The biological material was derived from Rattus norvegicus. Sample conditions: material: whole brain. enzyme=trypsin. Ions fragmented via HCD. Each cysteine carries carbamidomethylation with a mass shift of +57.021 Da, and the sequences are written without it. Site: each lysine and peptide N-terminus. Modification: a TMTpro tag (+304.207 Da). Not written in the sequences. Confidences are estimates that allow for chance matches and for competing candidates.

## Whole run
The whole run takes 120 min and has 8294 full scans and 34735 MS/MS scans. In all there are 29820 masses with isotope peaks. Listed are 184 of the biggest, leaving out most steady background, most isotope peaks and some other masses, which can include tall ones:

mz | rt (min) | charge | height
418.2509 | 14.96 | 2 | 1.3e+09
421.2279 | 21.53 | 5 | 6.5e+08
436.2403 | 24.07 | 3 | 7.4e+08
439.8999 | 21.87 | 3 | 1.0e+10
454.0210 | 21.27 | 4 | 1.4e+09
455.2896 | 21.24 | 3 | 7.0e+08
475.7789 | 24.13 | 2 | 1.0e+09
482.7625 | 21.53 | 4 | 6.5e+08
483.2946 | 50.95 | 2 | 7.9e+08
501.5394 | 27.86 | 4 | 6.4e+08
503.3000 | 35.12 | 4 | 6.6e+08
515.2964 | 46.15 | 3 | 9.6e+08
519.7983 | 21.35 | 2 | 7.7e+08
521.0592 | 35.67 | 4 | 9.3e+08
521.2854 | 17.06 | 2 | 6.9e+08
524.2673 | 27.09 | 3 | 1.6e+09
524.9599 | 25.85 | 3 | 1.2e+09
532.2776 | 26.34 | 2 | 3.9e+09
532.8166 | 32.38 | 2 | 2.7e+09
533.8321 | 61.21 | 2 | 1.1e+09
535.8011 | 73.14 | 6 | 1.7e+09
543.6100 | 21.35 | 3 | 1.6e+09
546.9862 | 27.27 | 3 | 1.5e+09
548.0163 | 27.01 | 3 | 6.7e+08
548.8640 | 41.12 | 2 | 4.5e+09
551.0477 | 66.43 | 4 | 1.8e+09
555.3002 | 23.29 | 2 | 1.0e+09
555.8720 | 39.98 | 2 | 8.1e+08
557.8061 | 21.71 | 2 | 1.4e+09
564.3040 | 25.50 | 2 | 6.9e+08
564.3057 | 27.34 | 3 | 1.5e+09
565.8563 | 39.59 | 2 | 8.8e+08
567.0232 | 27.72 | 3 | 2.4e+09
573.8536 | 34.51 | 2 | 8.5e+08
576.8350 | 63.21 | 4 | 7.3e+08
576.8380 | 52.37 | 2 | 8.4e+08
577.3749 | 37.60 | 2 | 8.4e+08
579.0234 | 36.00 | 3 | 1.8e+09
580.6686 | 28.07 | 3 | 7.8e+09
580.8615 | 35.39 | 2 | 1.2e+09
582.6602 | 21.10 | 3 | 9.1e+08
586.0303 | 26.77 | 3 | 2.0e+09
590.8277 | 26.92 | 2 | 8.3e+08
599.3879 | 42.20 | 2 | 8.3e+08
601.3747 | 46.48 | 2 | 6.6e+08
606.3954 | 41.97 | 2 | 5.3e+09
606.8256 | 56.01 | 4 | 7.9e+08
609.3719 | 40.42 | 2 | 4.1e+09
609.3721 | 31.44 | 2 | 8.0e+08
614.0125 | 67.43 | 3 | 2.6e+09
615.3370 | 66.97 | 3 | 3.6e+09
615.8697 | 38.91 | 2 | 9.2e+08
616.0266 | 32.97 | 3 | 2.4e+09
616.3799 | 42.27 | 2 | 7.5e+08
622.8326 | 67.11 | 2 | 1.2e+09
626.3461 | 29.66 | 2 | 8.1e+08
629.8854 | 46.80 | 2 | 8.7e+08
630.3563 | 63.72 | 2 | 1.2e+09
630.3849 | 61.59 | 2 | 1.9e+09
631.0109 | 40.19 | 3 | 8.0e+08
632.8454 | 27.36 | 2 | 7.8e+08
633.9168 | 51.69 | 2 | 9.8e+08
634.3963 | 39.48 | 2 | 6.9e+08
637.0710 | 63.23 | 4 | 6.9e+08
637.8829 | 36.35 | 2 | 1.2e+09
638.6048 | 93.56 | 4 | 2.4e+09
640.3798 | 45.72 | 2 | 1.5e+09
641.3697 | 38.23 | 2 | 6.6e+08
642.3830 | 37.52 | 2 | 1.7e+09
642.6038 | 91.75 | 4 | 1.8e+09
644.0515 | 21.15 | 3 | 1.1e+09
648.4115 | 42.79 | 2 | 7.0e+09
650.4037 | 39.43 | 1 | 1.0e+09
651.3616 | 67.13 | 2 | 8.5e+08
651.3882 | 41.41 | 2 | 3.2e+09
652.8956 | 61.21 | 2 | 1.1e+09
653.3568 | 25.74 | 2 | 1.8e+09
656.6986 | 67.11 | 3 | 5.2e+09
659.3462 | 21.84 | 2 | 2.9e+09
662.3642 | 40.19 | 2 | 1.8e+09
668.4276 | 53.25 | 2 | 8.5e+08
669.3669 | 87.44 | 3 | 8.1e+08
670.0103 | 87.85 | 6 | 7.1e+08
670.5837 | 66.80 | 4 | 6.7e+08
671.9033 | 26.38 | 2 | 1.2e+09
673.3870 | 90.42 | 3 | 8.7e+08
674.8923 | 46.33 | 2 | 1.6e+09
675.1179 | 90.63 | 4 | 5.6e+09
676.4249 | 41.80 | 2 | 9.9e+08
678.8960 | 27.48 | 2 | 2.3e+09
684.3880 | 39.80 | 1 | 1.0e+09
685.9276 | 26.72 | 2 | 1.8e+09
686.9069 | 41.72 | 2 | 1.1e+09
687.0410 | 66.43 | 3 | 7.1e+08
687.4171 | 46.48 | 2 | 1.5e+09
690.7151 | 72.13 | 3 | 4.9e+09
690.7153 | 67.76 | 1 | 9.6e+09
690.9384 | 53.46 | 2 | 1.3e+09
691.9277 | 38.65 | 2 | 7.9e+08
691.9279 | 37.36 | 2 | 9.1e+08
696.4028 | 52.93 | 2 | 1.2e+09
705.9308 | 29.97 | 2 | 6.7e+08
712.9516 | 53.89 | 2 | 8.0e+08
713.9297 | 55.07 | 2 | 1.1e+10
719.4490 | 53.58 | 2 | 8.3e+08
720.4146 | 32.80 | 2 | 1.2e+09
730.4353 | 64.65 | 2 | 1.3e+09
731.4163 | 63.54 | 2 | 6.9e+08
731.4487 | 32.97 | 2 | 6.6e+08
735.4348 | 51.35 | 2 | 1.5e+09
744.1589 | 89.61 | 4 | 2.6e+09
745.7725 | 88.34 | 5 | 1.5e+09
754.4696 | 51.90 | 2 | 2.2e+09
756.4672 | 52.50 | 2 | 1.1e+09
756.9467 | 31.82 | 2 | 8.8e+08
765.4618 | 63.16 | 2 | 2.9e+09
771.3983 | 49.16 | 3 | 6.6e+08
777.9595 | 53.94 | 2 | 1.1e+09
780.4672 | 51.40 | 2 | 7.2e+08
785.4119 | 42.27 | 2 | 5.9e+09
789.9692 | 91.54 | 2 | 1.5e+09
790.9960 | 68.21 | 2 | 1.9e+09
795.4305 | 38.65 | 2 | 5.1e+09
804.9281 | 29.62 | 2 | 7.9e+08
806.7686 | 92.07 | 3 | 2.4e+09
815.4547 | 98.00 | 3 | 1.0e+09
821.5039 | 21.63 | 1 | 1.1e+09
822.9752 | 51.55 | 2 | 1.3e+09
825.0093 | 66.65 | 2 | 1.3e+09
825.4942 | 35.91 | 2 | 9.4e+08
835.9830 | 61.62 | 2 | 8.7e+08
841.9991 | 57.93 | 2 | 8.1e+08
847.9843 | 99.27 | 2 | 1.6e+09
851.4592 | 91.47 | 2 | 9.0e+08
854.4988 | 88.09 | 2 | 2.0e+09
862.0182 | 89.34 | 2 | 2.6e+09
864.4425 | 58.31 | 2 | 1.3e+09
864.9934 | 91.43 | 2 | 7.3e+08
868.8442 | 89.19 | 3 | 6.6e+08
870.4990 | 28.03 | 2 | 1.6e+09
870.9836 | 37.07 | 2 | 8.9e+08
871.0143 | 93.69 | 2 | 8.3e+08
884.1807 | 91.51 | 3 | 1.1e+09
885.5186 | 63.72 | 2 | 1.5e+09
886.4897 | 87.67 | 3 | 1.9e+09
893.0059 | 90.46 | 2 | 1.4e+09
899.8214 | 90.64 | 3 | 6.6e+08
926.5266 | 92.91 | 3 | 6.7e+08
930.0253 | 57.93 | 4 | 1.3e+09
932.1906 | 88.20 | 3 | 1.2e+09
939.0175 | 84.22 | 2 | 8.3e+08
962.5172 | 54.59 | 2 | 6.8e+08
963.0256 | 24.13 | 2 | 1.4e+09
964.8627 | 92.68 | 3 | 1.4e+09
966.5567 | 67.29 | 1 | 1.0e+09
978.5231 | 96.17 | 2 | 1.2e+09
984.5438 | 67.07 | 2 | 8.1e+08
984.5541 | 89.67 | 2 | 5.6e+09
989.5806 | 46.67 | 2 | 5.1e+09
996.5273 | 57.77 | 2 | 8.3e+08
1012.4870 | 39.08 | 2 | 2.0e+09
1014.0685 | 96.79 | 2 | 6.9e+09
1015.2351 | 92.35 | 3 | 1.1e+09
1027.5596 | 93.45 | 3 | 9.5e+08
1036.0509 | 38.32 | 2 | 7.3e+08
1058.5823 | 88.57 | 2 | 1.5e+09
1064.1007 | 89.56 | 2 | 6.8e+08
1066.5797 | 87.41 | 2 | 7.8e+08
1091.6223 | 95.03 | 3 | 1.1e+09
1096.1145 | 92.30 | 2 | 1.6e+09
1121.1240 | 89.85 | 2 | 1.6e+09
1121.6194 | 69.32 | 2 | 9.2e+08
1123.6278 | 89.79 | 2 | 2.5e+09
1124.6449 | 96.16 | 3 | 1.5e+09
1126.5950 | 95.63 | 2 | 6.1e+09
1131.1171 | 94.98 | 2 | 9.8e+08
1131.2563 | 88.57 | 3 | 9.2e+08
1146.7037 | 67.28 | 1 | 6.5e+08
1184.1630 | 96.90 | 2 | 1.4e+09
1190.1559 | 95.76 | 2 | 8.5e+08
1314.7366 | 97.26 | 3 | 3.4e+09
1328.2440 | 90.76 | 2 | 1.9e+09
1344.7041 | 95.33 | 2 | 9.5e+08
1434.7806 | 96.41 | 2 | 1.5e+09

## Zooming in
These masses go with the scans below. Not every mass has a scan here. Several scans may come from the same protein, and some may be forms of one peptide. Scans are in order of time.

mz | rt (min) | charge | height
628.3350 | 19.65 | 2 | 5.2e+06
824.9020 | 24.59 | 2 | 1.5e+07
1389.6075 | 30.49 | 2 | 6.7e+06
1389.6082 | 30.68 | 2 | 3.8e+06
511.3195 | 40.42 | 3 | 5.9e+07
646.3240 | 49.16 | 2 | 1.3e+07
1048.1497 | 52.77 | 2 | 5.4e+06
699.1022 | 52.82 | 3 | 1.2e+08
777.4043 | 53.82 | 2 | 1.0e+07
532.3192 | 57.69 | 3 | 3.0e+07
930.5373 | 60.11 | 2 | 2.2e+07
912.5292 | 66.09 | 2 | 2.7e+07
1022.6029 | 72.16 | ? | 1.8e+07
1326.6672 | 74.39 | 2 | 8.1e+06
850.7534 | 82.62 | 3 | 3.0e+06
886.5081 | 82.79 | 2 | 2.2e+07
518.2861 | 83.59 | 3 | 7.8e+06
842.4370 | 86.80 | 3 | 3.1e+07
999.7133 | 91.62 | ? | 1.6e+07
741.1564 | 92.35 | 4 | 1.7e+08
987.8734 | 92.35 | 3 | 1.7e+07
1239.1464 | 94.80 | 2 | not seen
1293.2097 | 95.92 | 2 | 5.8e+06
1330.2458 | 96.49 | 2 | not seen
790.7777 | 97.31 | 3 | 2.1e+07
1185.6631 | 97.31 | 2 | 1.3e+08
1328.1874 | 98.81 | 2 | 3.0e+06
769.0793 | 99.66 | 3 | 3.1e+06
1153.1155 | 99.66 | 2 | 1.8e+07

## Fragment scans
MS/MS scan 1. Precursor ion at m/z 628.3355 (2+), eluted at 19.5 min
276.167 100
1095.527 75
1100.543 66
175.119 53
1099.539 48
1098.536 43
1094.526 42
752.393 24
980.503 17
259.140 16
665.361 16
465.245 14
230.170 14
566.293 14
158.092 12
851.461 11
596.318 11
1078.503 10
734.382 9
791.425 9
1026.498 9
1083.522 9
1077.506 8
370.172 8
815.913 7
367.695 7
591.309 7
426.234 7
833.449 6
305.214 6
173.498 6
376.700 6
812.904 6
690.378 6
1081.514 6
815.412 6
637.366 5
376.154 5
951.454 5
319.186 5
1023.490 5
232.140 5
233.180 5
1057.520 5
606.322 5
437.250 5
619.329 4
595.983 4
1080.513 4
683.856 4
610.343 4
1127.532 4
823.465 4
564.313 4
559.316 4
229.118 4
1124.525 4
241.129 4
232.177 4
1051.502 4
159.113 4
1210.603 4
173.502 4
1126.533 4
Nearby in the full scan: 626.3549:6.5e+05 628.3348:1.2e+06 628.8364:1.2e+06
Peaks accounted for: 175.119 [y1 +R], 276.167 [y2 +T], 591.309 [y5 +SVE], 690.378 [y6 +V], 791.425 [y7 +T], 465.245 [b1 +C], 566.293 [b2 +T], 665.361 [b3 +V], 752.393 [b4 +S], 851.461 [b5 +V], 980.503 [b6 +E], 158.092 [y1-NH3], 259.140 [y2-NH3], 734.382 [b4-H2O], 833.449 [b5-H2O], 437.250 [a1], 637.366 [a3], 823.465 [a5], 619.329 [p-H2O++], 305.214 [intact tag]
Potential peptides:
  CTVSVETR: near certain, 99%

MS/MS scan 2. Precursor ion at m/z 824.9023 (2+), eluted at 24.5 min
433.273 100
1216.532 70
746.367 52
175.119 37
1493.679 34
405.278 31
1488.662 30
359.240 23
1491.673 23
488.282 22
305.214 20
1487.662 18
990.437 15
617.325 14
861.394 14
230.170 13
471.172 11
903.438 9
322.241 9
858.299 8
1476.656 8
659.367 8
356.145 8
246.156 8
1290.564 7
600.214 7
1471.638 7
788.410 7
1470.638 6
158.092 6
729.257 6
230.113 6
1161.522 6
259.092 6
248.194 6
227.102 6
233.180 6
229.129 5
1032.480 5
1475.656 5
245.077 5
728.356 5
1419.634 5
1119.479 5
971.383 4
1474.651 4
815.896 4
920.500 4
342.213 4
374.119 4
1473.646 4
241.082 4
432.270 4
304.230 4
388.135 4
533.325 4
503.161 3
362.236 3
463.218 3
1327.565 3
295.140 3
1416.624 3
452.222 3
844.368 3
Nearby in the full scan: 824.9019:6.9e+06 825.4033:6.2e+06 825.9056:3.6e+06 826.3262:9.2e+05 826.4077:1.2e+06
Peaks accounted for: 175.119 [y1 +R], 246.156 [y2 +A], 359.240 [y3 +L], 488.282 [y4 +E], 617.325 [y5 +E], 746.367 [y6 +E], 861.394 [y7 +D], 990.437 [y8 +E], 1119.479 [y9 +E], 1216.532 [y10 +P], 433.273 [b1 +Q], 659.367 [b3 +PE], 788.410 [b4 +E], 903.438 [b5 +D], 1032.480 [b6 +E], 1161.522 [b7 +E], 1290.564 [b8 +E], 158.092 [y1-NH3], 229.129 [y2-NH3], 342.213 [y3-NH3], 728.356 [y6-H2O], 844.368 [y7-NH3], 405.278 [a1], 815.896 [p-H2O++], 227.102 [internal-PE], 241.082 [internal-EE-H2O], 245.077 [internal-ED], 259.092 [internal-EE], 356.145 [internal-PEE], 374.119 [internal-EED], 388.135 [internal-EEE], 471.172 [internal-PEED], 503.161 [internal-EEDE], 600.214 [internal-PEEDE], 729.257 [internal-PEEDEE], 305.214 [intact tag]
Potential peptides:
  QPEEDEEELAR: near certain, 99%

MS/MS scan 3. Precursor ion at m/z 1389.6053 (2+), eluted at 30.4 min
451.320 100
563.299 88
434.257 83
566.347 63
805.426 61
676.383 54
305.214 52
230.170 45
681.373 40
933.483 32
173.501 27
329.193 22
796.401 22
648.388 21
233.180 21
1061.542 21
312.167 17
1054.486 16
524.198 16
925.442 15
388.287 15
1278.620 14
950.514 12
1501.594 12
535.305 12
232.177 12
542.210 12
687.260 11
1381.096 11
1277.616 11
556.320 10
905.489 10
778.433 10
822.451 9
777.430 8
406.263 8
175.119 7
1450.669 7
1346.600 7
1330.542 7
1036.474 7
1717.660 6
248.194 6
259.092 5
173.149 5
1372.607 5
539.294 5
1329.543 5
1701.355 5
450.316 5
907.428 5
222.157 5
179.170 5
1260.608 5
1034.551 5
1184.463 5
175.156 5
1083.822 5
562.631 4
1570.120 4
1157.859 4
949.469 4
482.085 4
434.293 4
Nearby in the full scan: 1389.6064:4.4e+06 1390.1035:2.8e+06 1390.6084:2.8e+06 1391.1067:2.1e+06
Peaks accounted for: 451.320 [y1 +K], 566.347 [y2 +D], 681.373 [y3 +D], 796.401 [y4 +D], 925.442 [y5 +E], 1054.486 [y6 +E], 1329.543 [y8 +CD], 1501.594 [y10 +GD], 1717.660 [y12 +TD], 434.257 [b1 +E], 563.299 [b2 +E], 676.383 [b3 +L], 805.426 [b4 +E], 933.483 [b5 +Q], 1061.542 [b6 +Q], 1277.616 [b8 +TD], 434.293 [y1-NH3], 907.428 [y5-H2O], 1036.474 [y6-H2O], 406.263 [a1], 535.305 [a2], 648.388 [a3], 777.430 [a4], 905.489 [a5], 1381.096 [p-NH3++], 259.092 [internal-EE], 305.214 [intact tag], 1278.620 [b8 iso1], 1330.542 [y8 iso1]
Potential peptides:
  EELEQQTDGDCDEEDDDK: near certain, 99%

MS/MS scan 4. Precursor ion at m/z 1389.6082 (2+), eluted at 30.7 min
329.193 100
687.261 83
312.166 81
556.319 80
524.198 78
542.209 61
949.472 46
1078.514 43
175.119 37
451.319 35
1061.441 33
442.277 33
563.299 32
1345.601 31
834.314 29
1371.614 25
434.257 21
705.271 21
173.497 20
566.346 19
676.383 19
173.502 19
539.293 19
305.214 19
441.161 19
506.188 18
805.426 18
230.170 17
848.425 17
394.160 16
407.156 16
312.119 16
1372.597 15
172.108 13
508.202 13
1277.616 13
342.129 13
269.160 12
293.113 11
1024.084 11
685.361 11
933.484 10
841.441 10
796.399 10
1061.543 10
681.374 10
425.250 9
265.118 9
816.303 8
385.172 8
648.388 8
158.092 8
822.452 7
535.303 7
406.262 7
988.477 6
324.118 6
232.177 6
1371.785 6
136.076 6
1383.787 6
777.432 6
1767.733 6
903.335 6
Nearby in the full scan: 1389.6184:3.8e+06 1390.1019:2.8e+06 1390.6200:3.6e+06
The same precursor as scan 3 and at about the same time. The peaks in common include that scan's b4, b5, b6, b8, y1, y2, y3 and y4.
Peaks accounted for: 451.319 [y1 +K], 566.346 [y2 +D], 681.374 [y3 +D], 796.399 [y4 +D], 434.257 [b1 +E], 563.299 [b2 +E], 676.383 [b3 +L], 805.426 [b4 +E], 933.484 [b5 +Q], 1061.543 [b6 +Q], 1277.616 [b8 +TD], 406.262 [a1], 535.303 [a2], 648.388 [a3], 777.432 [a4], 305.214 [intact tag]
Potential peptides:
  EELEQQTDGDCDEEDDDK: near certain, 99%

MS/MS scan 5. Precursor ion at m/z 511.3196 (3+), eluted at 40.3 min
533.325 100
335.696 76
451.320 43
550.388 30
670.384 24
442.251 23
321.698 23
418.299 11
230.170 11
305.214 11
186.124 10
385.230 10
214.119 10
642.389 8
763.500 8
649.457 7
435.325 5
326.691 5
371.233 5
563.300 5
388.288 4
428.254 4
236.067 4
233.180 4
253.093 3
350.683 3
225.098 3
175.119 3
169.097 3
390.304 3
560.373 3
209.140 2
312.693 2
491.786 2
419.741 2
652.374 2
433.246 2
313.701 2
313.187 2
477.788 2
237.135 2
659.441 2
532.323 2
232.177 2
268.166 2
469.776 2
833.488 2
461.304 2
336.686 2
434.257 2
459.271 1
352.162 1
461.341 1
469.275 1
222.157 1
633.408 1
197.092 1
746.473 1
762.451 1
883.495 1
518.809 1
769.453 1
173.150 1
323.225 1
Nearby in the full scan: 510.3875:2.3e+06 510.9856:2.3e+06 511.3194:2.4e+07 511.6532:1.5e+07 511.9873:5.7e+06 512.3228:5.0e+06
Peaks accounted for: 451.320 [y1 +K], 550.388 [y2 +V], 649.457 [y3 +V], 763.500 [y4 +N], 418.299 [b1 +L], 533.325 [b2 +D], 670.384 [b3 +H], 335.696 [b3++], 769.453 [b4 +V], 385.230 [b4++], 883.495 [b5 +N], 442.251 [b5++], 491.786 [b6++ +V], 746.473 [y4-NH3], 652.374 [b3-H2O], 326.691 [b3-H2O++], 433.246 [b5-H2O++], 390.304 [a1], 642.389 [a3], 186.124 [internal-VN-CO], 209.140 [internal-HV-CO], 214.119 [internal-VN], 225.098 [internal-DH-CO], 237.135 [internal-HV], 253.093 [internal-DH], 313.187 [internal-VNV], 352.162 [internal-DHV], 305.214 [intact tag]
Potential peptides:
  LDHVNVVK: near certain, 99%

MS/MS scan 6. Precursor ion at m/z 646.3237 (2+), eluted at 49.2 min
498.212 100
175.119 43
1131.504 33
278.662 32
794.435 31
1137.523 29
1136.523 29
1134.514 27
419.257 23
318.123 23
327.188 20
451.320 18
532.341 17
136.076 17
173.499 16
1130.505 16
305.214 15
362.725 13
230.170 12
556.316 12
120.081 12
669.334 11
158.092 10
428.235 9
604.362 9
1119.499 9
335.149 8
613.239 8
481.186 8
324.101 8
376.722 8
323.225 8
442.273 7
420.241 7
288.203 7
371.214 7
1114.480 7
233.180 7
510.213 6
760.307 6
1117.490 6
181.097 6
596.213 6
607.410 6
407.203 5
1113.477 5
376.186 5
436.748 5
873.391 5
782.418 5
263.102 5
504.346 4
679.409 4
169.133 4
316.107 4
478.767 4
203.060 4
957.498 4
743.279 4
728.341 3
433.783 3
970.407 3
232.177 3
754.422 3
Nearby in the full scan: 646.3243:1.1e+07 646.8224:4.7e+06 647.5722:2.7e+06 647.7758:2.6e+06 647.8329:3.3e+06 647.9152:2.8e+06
Peaks accounted for: 175.119 [y1 +R], 335.149 [y2 +C], 498.212 [y3 +Y], 613.239 [y4 +D], 760.307 [y5 +F], 873.391 [y6 +I], 419.257 [b1 +N], 532.341 [b2 +I], 679.409 [b3 +F], 794.435 [b4 +D], 957.498 [b5 +Y], 158.092 [y1-NH3], 318.123 [y2-NH3], 481.186 [y3-NH3], 596.213 [y4-NH3], 743.279 [y5-NH3], 504.346 [a2], 263.102 [internal-FD], 324.101 [internal-YC], 376.186 [internal-IFD], 120.081 [imm F], 136.076 [imm Y], 305.214 [intact tag]
Potential peptides:
  NIFDYCR: near certain, 99%

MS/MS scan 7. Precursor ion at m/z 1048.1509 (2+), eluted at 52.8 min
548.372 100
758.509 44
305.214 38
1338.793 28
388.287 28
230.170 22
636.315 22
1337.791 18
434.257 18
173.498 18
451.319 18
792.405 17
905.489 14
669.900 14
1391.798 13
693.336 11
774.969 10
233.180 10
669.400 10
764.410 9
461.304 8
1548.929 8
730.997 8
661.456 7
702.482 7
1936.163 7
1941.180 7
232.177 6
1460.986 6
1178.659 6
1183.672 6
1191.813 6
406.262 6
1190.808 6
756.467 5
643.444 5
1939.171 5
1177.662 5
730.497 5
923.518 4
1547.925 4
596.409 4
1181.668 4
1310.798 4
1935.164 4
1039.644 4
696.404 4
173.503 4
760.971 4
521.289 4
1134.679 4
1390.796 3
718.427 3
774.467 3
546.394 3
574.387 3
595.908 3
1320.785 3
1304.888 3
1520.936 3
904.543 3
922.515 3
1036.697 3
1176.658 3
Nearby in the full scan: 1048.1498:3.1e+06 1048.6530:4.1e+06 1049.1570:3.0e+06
Peaks accounted for: 451.319 [y1 +K], 548.372 [y2 +P], 661.456 [y3 +L], 758.509 [y4 +P], 1190.808 [y5 +K], 595.908 [y5++], 730.497 [y8++ +GVL], 434.257 [b1 +E], 521.289 [b2 +S], 636.315 [b3 +D], 693.336 [b4 +G], 792.405 [b5 +V], 905.489 [b6 +L], 1337.791 [b7 +K], 669.400 [b7++], 1547.925 [b9 +PL], 774.467 [b9++], 643.444 [y3-H2O], 406.262 [a1], 764.410 [a5], 1039.644 [p-NH3++], 546.394 [internal-LK], 702.482 [internal-GVLK], 305.214 [intact tag], 596.409 [y5++ iso1], 669.900 [b7++ iso1], 730.997 [y8++ iso1], 1191.813 [y5 iso1], 1338.793 [b7 iso1], 1548.929 [b9 iso1]
Potential peptides:
  ESDGVLKPLPK: near certain, 99%

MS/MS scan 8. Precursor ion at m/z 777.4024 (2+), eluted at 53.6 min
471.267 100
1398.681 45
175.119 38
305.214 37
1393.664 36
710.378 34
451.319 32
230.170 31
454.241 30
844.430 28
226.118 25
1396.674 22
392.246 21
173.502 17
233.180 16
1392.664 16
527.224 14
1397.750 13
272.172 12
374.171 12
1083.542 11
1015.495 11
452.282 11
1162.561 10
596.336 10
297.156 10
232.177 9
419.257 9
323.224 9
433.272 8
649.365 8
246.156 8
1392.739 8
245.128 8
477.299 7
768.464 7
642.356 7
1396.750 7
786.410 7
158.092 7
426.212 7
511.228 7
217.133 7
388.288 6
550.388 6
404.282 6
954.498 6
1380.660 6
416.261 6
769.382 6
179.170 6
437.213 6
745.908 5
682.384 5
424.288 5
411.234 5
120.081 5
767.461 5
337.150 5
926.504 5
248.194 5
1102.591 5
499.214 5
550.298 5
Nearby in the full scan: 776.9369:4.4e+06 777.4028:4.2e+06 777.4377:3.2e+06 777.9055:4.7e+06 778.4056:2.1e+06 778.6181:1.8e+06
Peaks accounted for: 175.119 [y1 +R], 246.156 [y2 +A], 471.267 [y4 +PQ], 844.430 [y7 +PFE], 1015.495 [y9 +GN], 1162.561 [y10 +F], 392.246 [b1 +S], 596.336 [b3 +FG], 710.378 [b4 +N], 954.498 [b6 +PF], 1083.542 [b7 +E], 158.092 [y1-NH3], 454.241 [y4-NH3], 682.384 [a4], 926.504 [a6], 297.156 [internal-PQA], 374.171 [internal-PFE], 120.081 [imm F], 305.214 [intact tag]
Potential peptides:
  SFGNPFEPQAR: near certain, 99%

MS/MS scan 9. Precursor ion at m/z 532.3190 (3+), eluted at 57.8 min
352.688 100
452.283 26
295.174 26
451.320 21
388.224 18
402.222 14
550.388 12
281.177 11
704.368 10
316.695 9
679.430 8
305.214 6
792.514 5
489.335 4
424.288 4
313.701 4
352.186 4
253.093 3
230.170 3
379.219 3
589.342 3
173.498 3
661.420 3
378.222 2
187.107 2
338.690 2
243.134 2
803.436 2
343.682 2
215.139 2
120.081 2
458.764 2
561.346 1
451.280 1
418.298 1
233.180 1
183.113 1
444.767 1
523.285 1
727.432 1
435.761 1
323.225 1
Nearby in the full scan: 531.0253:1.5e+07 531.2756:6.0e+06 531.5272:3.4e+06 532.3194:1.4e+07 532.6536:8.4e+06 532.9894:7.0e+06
Peaks accounted for: 451.320 [y1 +K], 550.388 [y2 +V], 679.430 [y3 +E], 792.514 [y4 +L], 452.283 [b1 +F], 589.342 [b2 +H], 295.174 [b2++], 704.368 [b3 +D], 352.688 [b3++], 803.436 [b4 +V], 402.222 [b4++], 458.764 [b5++ +L], 523.285 [b6++ +E], 661.420 [y3-H2O], 343.682 [b3-H2O++], 424.288 [a1], 561.346 [a2], 215.139 [internal-LE-CO], 243.134 [internal-LE], 253.093 [internal-HD], 120.081 [imm F], 305.214 [intact tag]
Potential peptides:
  FHDVLEVK: near certain, 99%

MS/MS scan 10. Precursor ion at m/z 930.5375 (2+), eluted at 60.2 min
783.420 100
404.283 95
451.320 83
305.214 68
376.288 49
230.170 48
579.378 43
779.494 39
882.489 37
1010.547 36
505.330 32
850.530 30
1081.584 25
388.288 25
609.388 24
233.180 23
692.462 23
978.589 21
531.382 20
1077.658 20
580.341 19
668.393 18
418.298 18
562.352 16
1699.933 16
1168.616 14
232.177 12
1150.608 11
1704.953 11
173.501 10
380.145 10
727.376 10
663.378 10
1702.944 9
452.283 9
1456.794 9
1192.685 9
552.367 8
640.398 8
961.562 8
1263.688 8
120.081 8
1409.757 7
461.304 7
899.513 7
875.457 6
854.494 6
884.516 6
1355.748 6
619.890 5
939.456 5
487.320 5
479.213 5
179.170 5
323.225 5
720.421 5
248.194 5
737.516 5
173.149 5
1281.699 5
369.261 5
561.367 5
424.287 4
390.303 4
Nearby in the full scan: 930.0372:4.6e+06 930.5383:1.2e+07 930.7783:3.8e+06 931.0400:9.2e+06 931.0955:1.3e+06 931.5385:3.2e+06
Peaks accounted for: 451.320 [y1 +K], 579.378 [y2 +Q], 692.462 [y3 +L], 779.494 [y4 +S], 850.530 [y5 +A], 978.589 [y6 +Q], 1077.658 [y7 +V], 1192.685 [y8 +D], 1355.748 [y9 +Y], 1456.794 [y10 +T], 404.283 [b1 +V], 505.330 [b2 +T], 668.393 [b3 +Y], 783.420 [b4 +D], 882.489 [b5 +V], 1010.547 [b6 +Q], 1081.584 [b7 +A], 1168.616 [b8 +S], 1281.699 [b9 +L], 1409.757 [b10 +Q], 561.367 [y2-H2O], 562.352 [y2-NH3], 961.562 [y6-NH3], 487.320 [b2-H2O], 1150.608 [b8-H2O], 1263.688 [b9-H2O], 376.288 [a1], 640.398 [a3], 854.494 [a5], 380.145 [internal-TYD], 479.213 [internal-TYDV], 305.214 [intact tag]
Potential peptides:
  VTYDVQASLQK: near certain, 99%

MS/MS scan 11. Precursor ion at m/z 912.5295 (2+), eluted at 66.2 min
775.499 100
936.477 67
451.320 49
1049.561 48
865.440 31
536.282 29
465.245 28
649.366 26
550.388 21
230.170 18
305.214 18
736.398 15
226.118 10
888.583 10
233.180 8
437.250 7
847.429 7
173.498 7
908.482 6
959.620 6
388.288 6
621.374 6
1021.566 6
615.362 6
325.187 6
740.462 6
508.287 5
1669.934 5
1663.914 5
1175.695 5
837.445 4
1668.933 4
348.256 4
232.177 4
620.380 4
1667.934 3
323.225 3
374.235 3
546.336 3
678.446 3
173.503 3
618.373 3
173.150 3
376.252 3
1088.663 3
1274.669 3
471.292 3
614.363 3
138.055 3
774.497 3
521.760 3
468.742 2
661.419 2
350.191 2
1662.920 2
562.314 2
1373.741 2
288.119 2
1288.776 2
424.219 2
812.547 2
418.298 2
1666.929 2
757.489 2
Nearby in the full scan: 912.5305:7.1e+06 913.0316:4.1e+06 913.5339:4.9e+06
Peaks accounted for: 451.320 [y1 +K], 550.388 [y2 +V], 678.446 [y3 +Q], 775.499 [y4 +P], 888.583 [y5 +L], 959.620 [y6 +A], 1088.663 [y7 +E], 1175.695 [y8 +S], 1288.776 [y9 +L], 465.245 [b1 +C], 536.282 [b2 +A], 649.366 [b3 +L], 736.398 [b4 +S], 865.440 [b5 +E], 936.477 [b6 +A], 1049.561 [b7 +L], 1274.669 [b9 +PQ], 1373.741 [b10 +V], 661.419 [y3-NH3], 757.489 [y4-H2O], 847.429 [b5-H2O], 437.250 [a1], 508.287 [a2], 621.374 [a3], 837.445 [a5], 908.482 [a6], 1021.566 [a7], 226.118 [internal-PQ], 288.119 [internal-SEA], 325.187 [internal-PQV], 305.214 [intact tag]
Potential peptides:
  CALSEALPQVK: near certain, 99%

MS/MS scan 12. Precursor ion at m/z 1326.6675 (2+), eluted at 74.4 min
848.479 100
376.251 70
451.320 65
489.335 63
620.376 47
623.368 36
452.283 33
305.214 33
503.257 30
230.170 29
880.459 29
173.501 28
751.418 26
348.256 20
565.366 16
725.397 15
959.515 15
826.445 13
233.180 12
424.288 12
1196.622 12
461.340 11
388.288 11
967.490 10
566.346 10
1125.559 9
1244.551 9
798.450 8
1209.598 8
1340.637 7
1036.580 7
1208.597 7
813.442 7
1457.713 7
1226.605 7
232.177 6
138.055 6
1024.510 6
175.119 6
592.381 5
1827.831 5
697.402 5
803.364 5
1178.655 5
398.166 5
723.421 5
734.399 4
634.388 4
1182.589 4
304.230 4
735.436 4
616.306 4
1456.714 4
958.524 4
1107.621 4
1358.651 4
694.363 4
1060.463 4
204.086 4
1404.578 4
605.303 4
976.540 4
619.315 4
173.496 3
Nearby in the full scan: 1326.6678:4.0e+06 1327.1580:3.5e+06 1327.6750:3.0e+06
Peaks accounted for: 451.320 [y1 +K], 566.346 [y2 +D], 623.368 [y3 +G], 848.479 [y5 +PQ], 976.540 [y6 +Q], 1196.622 [y8 +GY], 376.251 [b1 +A], 489.335 [b2 +L], 620.376 [b3 +M], 751.418 [b4 +M], 880.459 [b5 +E], 967.490 [b6 +S], 1024.510 [b7 +G], 1125.559 [b8 +T], 1226.605 [b9 +T], 1456.714 [b11 +MV], 734.399 [y4-NH3], 958.524 [y6-H2O], 959.515 [y6-NH3], 1208.597 [b9-H2O], 348.256 [a1], 461.340 [a2], 592.381 [a3], 723.421 [a4], 398.166 [internal-PQGD], 305.214 [intact tag], 1209.598 [b9-H2O iso1], 1457.713 [b11 iso1]
Potential peptides:
  ALMMESGTTMVGYQPQGDK: near certain, 99%

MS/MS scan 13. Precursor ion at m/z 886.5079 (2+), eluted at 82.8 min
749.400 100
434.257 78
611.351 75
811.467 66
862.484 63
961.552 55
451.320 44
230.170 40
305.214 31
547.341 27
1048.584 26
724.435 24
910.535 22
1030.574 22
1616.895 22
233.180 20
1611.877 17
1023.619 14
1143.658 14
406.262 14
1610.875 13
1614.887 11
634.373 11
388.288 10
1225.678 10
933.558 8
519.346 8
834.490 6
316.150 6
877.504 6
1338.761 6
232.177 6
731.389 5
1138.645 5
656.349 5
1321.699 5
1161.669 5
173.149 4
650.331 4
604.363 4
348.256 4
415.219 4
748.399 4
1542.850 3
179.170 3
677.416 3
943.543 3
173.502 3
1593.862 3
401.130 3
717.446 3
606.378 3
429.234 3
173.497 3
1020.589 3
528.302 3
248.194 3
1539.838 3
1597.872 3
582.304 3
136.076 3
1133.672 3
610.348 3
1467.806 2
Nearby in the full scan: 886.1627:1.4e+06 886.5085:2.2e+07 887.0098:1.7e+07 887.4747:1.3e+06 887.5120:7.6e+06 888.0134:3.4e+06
Peaks accounted for: 451.320 [y1 +K], 611.351 [y2 +C], 724.435 [y3 +I], 811.467 [y4 +S], 910.535 [y5 +V], 1023.619 [y6 +L], 1138.645 [y7 +D], 1225.678 [y8 +S], 1338.761 [y9 +L], 434.257 [b1 +E], 547.341 [b2 +L], 634.373 [b3 +S], 749.400 [b4 +D], 862.484 [b5 +L], 961.552 [b6 +V], 1048.584 [b7 +S], 1161.669 [b8 +I], 1321.699 [b9 +C], 731.389 [b4-H2O], 943.543 [b6-H2O], 1030.574 [b7-H2O], 1143.658 [b8-H2O], 406.262 [a1], 519.346 [a2], 606.378 [a3], 834.490 [a5], 933.558 [a6], 1020.589 [a7], 1133.672 [a8], 877.504 [p-H2O++], 316.150 [internal-LSD], 415.219 [internal-SDLV], 429.234 [internal-LSDL], 305.214 [intact tag]
Potential peptides:
  ELSDLVSICK: near certain, 99%

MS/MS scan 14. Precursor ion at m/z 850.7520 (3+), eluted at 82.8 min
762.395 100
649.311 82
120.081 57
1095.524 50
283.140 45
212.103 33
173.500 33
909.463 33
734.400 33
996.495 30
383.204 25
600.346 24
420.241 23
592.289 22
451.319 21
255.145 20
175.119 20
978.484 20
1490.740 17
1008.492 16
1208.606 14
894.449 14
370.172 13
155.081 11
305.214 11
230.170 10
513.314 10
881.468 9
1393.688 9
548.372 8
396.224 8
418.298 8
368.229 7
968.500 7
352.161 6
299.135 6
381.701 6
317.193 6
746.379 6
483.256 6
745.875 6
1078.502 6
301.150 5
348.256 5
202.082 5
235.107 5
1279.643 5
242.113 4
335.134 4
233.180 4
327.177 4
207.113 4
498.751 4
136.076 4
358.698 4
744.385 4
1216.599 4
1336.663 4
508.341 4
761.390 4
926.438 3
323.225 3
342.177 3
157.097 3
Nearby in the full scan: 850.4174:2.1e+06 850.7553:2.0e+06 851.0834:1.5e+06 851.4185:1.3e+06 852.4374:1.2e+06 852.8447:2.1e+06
Peaks accounted for: 175.119 [y1 +R], 317.193 [y3 +AA], 420.241 [b1 +D], 592.289 [b3 +GD], 649.311 [b4 +G], 762.395 [b5 +I], 909.463 [b6 +F], 996.495 [b7 +S], 894.449 [y8-CH4SO], 1008.492 [y9-CH4SO], 1095.524 [y10-CH4SO], 1208.606 [y11-CH4SO], 1279.643 [y12-CH4SO], 1336.663 [y13-CH4SO], 1393.688 [y14-CH4SO], 1490.740 [y15-CH4SO], 744.385 [b5-H2O], 978.484 [b7-H2O], 734.400 [a5], 881.468 [a6], 968.500 [a7], 155.081 [internal-PG], 202.082 [internal-SN], 207.113 [internal-FS-CO], 212.103 [internal-PGG], 235.107 [internal-FS], 242.113 [internal-SPG], 283.140 [internal-PGGA], 299.135 [internal-SPGG], 396.224 [internal-PGGAI], 483.256 [internal-PGGAIS], 120.081 [imm F], 136.076 [imm Y], 305.214 [intact tag]
Potential peptides:
  DGDGIFSPGGAISNM[Oxidation]YSIMAAR: toss-up, 60%
  DGDGIFSPGGAISNMYSIM[Oxidation]AAR: long shot, 30%
Too few site-determining ions to place the modification firmly.

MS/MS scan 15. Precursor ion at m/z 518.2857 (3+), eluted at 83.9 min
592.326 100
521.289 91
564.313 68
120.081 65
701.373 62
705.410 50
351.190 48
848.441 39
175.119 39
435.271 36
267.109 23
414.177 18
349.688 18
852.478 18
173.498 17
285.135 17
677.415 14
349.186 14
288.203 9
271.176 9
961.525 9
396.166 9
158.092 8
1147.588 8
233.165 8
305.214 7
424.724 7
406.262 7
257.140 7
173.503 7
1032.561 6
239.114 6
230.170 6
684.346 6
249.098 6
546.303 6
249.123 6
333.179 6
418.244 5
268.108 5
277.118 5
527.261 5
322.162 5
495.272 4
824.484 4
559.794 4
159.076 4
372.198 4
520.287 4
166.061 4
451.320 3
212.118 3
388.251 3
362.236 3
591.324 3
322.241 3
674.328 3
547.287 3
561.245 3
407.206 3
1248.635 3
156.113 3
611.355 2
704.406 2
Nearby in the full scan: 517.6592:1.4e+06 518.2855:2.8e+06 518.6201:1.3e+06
Peaks accounted for: 175.119 [y1 +R], 288.203 [y2 +L], 435.271 [y3 +F], 564.313 [y4 +E], 701.373 [y5 +H], 351.190 [y5++], 848.441 [y6 +F], 424.724 [y6++], 961.525 [y7 +L], 1032.561 [y8 +A], 1147.588 [y9 +D], 406.262 [b1 +T], 521.289 [b2 +D], 592.326 [b3 +A], 705.410 [b4 +L], 852.478 [b5 +F], 495.272 [b6++ +H], 559.794 [b7++ +E], 158.092 [y1-NH3], 271.176 [y2-NH3], 418.244 [y3-NH3], 546.303 [y4-H2O], 547.287 [y4-NH3], 684.346 [y5-NH3], 677.415 [a4], 824.484 [a5], 239.114 [internal-HE-CO], 249.098 [internal-HE-H2O], 249.123 [internal-EF-CO], 257.140 [internal-FH-CO], 267.109 [internal-HE], 277.118 [internal-EF], 285.135 [internal-FH], 396.166 [internal-FHE-H2O], 414.177 [internal-FHE], 527.261 [internal-LFHE], 561.245 [internal-FHEF], 120.081 [imm F], 305.214 [intact tag]
Potential peptides:
  TDALFHEFLR: near certain, 99%

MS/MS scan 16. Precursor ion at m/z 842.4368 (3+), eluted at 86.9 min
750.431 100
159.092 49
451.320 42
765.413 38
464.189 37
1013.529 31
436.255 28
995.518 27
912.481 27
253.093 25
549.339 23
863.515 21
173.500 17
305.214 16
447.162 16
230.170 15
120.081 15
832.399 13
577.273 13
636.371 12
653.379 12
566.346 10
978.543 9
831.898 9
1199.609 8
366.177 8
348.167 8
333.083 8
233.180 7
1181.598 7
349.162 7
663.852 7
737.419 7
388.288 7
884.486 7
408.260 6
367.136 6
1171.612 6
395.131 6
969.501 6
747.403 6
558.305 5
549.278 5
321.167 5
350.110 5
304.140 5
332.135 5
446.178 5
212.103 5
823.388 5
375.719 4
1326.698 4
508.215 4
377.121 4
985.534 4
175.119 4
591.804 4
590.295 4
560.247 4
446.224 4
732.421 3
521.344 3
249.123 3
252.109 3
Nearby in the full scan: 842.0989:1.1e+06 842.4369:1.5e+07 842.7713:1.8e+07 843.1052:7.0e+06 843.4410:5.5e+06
Peaks accounted for: 451.320 [y1 +K], 566.346 [y2 +D], 653.379 [y3 +S], 750.431 [y4 +P], 375.719 [y4++], 863.515 [y5 +L], 978.543 [y6 +D], 558.305 [y7++ +H], 1326.698 [y9 +PN], 663.852 [y9++], 436.255 [b1 +M], 549.339 [b2 +I], 636.371 [b3 +S], 765.413 [b4 +E], 912.481 [b5 +F], 1013.529 [b6 +T], 1199.609 [b7 +W], 831.898 [b11++], 732.421 [y4-H2O], 747.403 [b4-H2O], 995.518 [b6-H2O], 1181.598 [b7-H2O], 823.388 [b11-NH3++], 408.260 [a1], 521.344 [a2], 737.419 [a4], 884.486 [a5], 985.534 [a6], 1171.612 [a7], 212.103 [internal-PN], 249.123 [internal-FT], 252.109 [internal-NH], 253.093 [internal-HD], 349.162 [internal-PNH], 366.177 [internal-HDL], 367.136 [internal-NHD], 464.189 [internal-PNHD], 577.273 [internal-PNHDL], 120.081 [imm F], 159.092 [imm W], 305.214 [intact tag], 832.399 [b11++ iso1]
Potential peptides:
  MISEFTWPNHDLPSDK: near certain, 99%

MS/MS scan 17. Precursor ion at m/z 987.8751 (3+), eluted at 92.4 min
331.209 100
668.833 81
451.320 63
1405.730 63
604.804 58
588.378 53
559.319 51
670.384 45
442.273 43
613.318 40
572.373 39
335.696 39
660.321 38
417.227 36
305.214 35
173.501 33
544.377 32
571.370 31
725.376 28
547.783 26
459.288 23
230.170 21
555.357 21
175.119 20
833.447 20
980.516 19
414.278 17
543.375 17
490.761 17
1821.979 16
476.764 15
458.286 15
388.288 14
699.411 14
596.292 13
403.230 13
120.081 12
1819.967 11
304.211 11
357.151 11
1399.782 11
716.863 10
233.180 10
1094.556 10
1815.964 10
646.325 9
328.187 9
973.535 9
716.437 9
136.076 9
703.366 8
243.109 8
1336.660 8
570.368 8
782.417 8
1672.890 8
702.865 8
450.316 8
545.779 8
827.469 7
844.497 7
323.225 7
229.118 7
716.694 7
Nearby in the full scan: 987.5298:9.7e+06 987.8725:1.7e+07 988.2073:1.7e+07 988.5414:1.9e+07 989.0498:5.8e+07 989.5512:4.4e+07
Peaks accounted for: 451.320 [y1 +K], 588.378 [y2 +H], 716.437 [y3 +Q], 844.497 [y4 +Q], 973.535 [y5 +E], 1399.782 [y9], 442.273 [b1 +H], 555.357 [b2 +I], 670.384 [b3 +D], 335.696 [b3++], 833.447 [b4 +Y], 417.227 [b4++], 980.516 [b5 +F], 490.761 [b5++], 1094.556 [b6 +N], 547.783 [b6++], 604.804 [b7++ +N], 1336.660 [b8 +Q], 668.833 [b8++], 725.376 [b9++ +I], 570.368 [y2-H2O], 699.411 [y3-NH3], 827.469 [y4-NH3], 596.292 [b7-NH3++], 660.321 [b8-NH3++], 716.863 [b9-NH3++], 414.278 [a1], 229.118 [internal-ID], 243.109 [internal-NQ], 328.187 [internal-IVD], 357.151 [internal-NNQ], 120.081 [imm F], 136.076 [imm Y], 305.214 [intact tag]
Potential peptides:
  HIDYFNNQIIVDLVEQQHK: near certain, 99%

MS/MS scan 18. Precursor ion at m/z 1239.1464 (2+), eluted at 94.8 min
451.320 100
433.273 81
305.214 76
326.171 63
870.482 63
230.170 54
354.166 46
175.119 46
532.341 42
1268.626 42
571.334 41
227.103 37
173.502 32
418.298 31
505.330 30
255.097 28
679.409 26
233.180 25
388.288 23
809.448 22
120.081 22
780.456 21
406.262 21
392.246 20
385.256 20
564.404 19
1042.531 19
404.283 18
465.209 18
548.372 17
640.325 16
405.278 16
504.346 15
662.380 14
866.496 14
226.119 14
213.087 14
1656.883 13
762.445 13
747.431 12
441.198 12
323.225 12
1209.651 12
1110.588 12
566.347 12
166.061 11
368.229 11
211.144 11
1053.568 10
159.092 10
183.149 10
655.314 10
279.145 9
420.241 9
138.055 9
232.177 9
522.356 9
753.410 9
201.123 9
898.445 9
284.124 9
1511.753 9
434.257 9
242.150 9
Peaks accounted for: 175.119 [y1 +R], 385.256 [y3 +PI], 571.334 [y4 +W], 870.482 [y7 +GLE], 1042.531 [y9 +GD], 1268.626 [y11 +PE], 1511.753 [y14 +SGV], 433.273 [b1 +Q], 532.341 [b2 +V], 679.409 [b3 +F], 780.456 [b4 +T], 1053.568 [b6 +WS], 1110.588 [b7 +G], 1209.651 [b8 +V], 368.229 [y3-NH3], 662.380 [b3-NH3], 762.445 [b4-H2O], 405.278 [a1], 504.346 [a2], 284.124 [internal-PEG], 326.171 [internal-VPE], 120.081 [imm F], 159.092 [imm W], 305.214 [intact tag]
Potential peptides:
  QVFTWSGVPEGDGLEWPIR: near certain, 99%

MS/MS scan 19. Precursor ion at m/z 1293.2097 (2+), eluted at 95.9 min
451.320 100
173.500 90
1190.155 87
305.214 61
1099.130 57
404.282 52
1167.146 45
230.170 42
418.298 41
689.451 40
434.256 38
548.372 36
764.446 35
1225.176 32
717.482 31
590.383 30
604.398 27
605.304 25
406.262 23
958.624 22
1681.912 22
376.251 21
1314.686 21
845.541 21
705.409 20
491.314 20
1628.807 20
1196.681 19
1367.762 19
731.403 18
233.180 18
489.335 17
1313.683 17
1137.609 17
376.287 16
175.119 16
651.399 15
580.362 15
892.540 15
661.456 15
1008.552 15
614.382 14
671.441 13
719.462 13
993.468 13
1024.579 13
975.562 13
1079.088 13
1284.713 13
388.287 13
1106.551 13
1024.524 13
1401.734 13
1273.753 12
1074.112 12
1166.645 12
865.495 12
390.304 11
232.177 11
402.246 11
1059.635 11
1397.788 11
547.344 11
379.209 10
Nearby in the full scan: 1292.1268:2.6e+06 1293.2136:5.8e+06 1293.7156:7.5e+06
Peaks accounted for: 175.119 [y1 +R], 379.209 [y3 +GF], 605.304 [y5 +PE], 1313.683 [y11], 404.282 [b1 +V], 491.314 [b2 +S], 604.398 [b3 +L], 717.482 [b4 +L], 845.541 [b5 +Q], 958.624 [b6 +I], 376.287 [a1], 1284.713 [p-NH3++], 305.214 [intact tag], 1314.686 [y11 iso1]
Potential peptides:
  VSLLQIAENPELQLQPEGFR: near certain, 99%

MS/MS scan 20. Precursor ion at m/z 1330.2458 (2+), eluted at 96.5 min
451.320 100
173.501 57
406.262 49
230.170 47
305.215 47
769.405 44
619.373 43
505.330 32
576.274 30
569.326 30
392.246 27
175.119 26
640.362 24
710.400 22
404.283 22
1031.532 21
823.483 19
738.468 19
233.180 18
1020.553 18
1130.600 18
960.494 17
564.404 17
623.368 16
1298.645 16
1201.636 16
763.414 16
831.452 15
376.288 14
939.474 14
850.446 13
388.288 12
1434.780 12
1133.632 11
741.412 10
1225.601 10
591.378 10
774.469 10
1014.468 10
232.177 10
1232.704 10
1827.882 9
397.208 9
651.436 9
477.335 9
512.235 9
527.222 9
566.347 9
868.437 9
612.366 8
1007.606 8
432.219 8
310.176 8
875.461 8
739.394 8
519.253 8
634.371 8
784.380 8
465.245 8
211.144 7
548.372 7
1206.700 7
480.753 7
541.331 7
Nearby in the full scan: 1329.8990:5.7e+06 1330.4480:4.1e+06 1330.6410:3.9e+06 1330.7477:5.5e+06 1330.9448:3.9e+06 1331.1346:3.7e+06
Peaks accounted for: 451.320 [y1 +K], 564.404 [y2 +L], 651.436 [y3 +S], 738.468 [y4 +S], 404.283 [b1 +V], 505.330 [b2 +T], 634.371 [b3 +E], 763.414 [b4 +E], 850.446 [b5 +S], 1020.553 [b7 +LG], 1133.632 [b8 +L], 1232.704 [b9 +V], 1007.606 [y7-H2O], 376.288 [a1], 477.335 [a2], 305.215 [intact tag]
Potential peptides:
  VTEESLGLVETATSSISSLK: near certain, 99%

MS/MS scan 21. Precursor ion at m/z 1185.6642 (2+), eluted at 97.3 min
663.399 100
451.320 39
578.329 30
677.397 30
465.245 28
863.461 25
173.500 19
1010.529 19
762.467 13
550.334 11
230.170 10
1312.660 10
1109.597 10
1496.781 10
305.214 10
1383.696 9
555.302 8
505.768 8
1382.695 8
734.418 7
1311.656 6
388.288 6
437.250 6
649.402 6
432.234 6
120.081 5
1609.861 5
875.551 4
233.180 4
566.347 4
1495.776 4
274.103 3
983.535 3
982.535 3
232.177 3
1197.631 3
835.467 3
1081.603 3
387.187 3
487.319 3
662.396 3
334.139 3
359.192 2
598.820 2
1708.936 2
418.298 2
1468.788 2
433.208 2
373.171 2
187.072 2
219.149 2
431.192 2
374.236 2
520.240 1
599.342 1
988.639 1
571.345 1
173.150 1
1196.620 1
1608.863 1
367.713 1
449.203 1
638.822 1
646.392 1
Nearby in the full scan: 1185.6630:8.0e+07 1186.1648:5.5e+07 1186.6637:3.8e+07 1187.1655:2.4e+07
Peaks accounted for: 451.320 [y1 +K], 566.347 [y2 +D], 663.399 [y3 +P], 762.467 [y4 +V], 875.551 [y5 +L], 988.639 [y6 +L], 465.245 [b1 +C], 578.329 [b2 +L], 677.397 [b3 +V], 734.418 [b4 +G], 863.461 [b5 +E], 1010.529 [b6 +F], 1109.597 [b7 +V], 1196.620 [b8 +S], 1311.656 [b9 +D], 1382.695 [b10 +A], 1495.776 [b11 +L], 1608.863 [b12 +L], 437.250 [a1], 550.334 [a2], 649.402 [a3], 835.467 [a5], 982.535 [a6], 1081.603 [a7], 187.072 [internal-GE], 274.103 [internal-SDA], 334.139 [internal-GEF], 373.171 [internal-VSDA], 387.187 [internal-SDAL], 433.208 [internal-VGEF], 449.203 [internal-FVSD], 120.081 [imm F], 305.214 [intact tag], 983.535 [a6 iso1], 1383.696 [b10 iso1]
Potential peptides:
  CLVGEFVSDALLVPDK: near certain, 99%

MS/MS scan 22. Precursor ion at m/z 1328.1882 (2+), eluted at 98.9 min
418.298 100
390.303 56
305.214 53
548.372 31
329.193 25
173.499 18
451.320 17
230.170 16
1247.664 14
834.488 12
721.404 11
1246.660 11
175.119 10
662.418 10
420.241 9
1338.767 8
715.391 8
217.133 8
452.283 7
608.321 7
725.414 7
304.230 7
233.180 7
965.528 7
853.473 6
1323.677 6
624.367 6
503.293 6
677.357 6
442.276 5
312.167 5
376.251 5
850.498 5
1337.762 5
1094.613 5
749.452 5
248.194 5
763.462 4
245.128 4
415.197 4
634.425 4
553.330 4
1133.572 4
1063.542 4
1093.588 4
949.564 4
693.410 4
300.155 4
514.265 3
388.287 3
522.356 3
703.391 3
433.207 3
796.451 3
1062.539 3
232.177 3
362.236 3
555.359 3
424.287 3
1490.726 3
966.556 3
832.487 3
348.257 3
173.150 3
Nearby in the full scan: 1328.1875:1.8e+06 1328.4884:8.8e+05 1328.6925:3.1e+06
Peaks accounted for: 175.119 [y1 +R], 329.193 [y3 +PG], 442.276 [y4 +I], 555.359 [y5 +I], 715.391 [y6 +C], 1062.539 [y9 +AFE], 1133.572 [y10 +A], 1246.660 [y11 +L], 1490.726 [y13 +ED], 418.298 [b1 +L], 662.418 [b3 +PF], 749.452 [b4 +S], 850.498 [b5 +T], 949.564 [b6 +V], 312.167 [y3-NH3], 832.487 [b5-H2O], 390.303 [a1], 634.425 [a3], 217.133 [internal-PF-CO], 245.128 [internal-PF], 300.155 [internal-DLA], 433.207 [internal-PFST], 305.214 [intact tag], 1063.542 [y9 iso1], 1247.664 [y11 iso1]
Potential peptides:
  LPFSTVSEEDLAAFECIIPGR: near certain, 99%

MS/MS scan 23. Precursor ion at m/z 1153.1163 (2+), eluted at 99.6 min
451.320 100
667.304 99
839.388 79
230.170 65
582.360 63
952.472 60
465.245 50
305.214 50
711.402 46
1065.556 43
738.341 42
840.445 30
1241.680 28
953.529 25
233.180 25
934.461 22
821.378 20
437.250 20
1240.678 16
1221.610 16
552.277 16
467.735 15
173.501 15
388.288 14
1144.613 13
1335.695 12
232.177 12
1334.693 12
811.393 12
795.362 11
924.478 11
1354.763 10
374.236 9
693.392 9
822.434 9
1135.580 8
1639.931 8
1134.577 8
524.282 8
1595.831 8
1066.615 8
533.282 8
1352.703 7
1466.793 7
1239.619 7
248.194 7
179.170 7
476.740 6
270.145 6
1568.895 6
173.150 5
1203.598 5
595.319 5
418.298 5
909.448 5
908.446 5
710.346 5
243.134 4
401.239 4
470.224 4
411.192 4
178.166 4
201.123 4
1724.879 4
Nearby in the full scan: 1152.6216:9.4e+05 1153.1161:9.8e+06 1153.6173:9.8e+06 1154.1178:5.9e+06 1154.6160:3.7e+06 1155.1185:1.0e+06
Peaks accounted for: 451.320 [y1 +K], 582.360 [y2 +M], 711.402 [y3 +E], 840.445 [y4 +E], 953.529 [y5 +L], 1066.615 [y6 +L], 1240.678 [y8 +SS], 465.245 [b1 +C], 552.277 [b2 +S], 667.304 [b3 +D], 738.341 [b4 +A], 839.388 [b5 +T], 952.472 [b6 +L], 1065.556 [b7 +L], 1239.619 [b9 +SS], 1352.703 [b10 +L], 693.392 [y3-H2O], 822.434 [y4-H2O], 821.378 [b5-H2O], 934.461 [b6-H2O], 1134.577 [b8-H2O], 1221.610 [b9-H2O], 1334.693 [b10-H2O], 437.250 [a1], 524.282 [a2], 710.346 [a4], 811.393 [a5], 924.478 [a6], 1144.613 [p-NH3++], 201.123 [internal-LS], 243.134 [internal-LE], 401.239 [internal-LLSS], 305.214 [intact tag], 1135.580 [b8-H2O iso1], 1335.695 [b10-H2O iso1]
Potential peptides:
  CSDATLLSSLLEEMK: near certain, 99%

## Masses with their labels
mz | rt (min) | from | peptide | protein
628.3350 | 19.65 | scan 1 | CTVSVETR | Myo1d
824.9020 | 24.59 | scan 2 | QPEEDEEELAR | Ap3d1
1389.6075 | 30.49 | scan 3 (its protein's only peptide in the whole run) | EELEQQTDGDCDEEDDDK | Sec62 (rests on one peptide)
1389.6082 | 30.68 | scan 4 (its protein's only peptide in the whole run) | EELEQQTDGDCDEEDDDK | Sec62 (rests on one peptide)
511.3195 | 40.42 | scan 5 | LDHVNVVK | Camkk1
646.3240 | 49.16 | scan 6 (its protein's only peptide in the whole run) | NIFDYCR | Acbd6 (rests on one peptide)
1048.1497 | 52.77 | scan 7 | ESDGVLKPLPK | Aars1
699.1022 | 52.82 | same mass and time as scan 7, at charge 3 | ESDGVLKPLPK | Aars1
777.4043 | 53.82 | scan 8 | SFGNPFEPQAR | Camkk1
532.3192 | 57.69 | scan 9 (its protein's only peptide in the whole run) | FHDVLEVK | Kcnj16 (rests on one peptide)
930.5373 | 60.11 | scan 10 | VTYDVQASLQK | Ap3d1
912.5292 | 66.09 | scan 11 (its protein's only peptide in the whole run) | CALSEALPQVK | Zwint (rests on one peptide)
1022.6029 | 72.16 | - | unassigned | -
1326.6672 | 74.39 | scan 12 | ALMMESGTTMVGYQPQGDK | Gad1
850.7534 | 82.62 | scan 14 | DGDGIFSPGGAISNM[Oxidation]YSIMAAR (site uncertain) | Gad1
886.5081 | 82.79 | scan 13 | ELSDLVSICK | Plcl1
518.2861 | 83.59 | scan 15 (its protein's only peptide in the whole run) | TDALFHEFLR | Cbarp (rests on one peptide)
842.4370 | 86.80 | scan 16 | MISEFTWPNHDLPSDK | Myo1d
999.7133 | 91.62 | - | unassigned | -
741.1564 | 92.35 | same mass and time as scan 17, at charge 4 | HIDYFNNQIIVDLVEQQHK | Myo1d
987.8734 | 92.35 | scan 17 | HIDYFNNQIIVDLVEQQHK | Myo1d
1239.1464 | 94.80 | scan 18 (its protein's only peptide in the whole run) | QVFTWSGVPEGDGLEWPIR | Zdhhc6 (rests on one peptide)
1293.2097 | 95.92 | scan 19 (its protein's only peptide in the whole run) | VSLLQIAENPELQLQPEGFR | Klhdc7a (rests on one peptide)
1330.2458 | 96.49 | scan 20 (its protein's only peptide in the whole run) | VTEESLGLVETATSSISSLK | Kank4 (rests on one peptide)
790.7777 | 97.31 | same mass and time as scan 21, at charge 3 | CLVGEFVSDALLVPDK | App
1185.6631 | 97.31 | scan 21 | CLVGEFVSDALLVPDK | App
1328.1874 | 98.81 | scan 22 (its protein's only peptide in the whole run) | LPFSTVSEEDLAAFECIIPGR | D2hgdh (rests on one peptide)
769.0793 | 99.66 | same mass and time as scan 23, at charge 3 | CSDATLLSSLLEEMK | Ap3d1
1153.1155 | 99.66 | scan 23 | CSDATLLSSLLEEMK | Ap3d1

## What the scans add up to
- Scans 1, 16 and 17: 3 peptides of Unconventional myosin-Id (Myo1d, Q63357). These scans cover residues 432-450, 641-656 and 977-984 of its 1006 residues.
- Scans 2, 10 and 23: 3 peptides of AP-3 complex subunit delta-1 (Ap3d1, F7F0K5). These scans cover residues 657-667, 984-994 and 1184-1198 of its 1204 residues.
- Scans 5 and 8: 2 peptides of Calcium/calmodulin-dependent protein kinase kinase 1 (Camkk1, P97756). These scans cover residues 206-213 and 458-468 of its 505 residues.
- Scans 12 and 14: 2 peptides of Glutamate decarboxylase 1 (Gad1, P18088). These scans cover residues 242-263 and 543-561 of its 593 residues.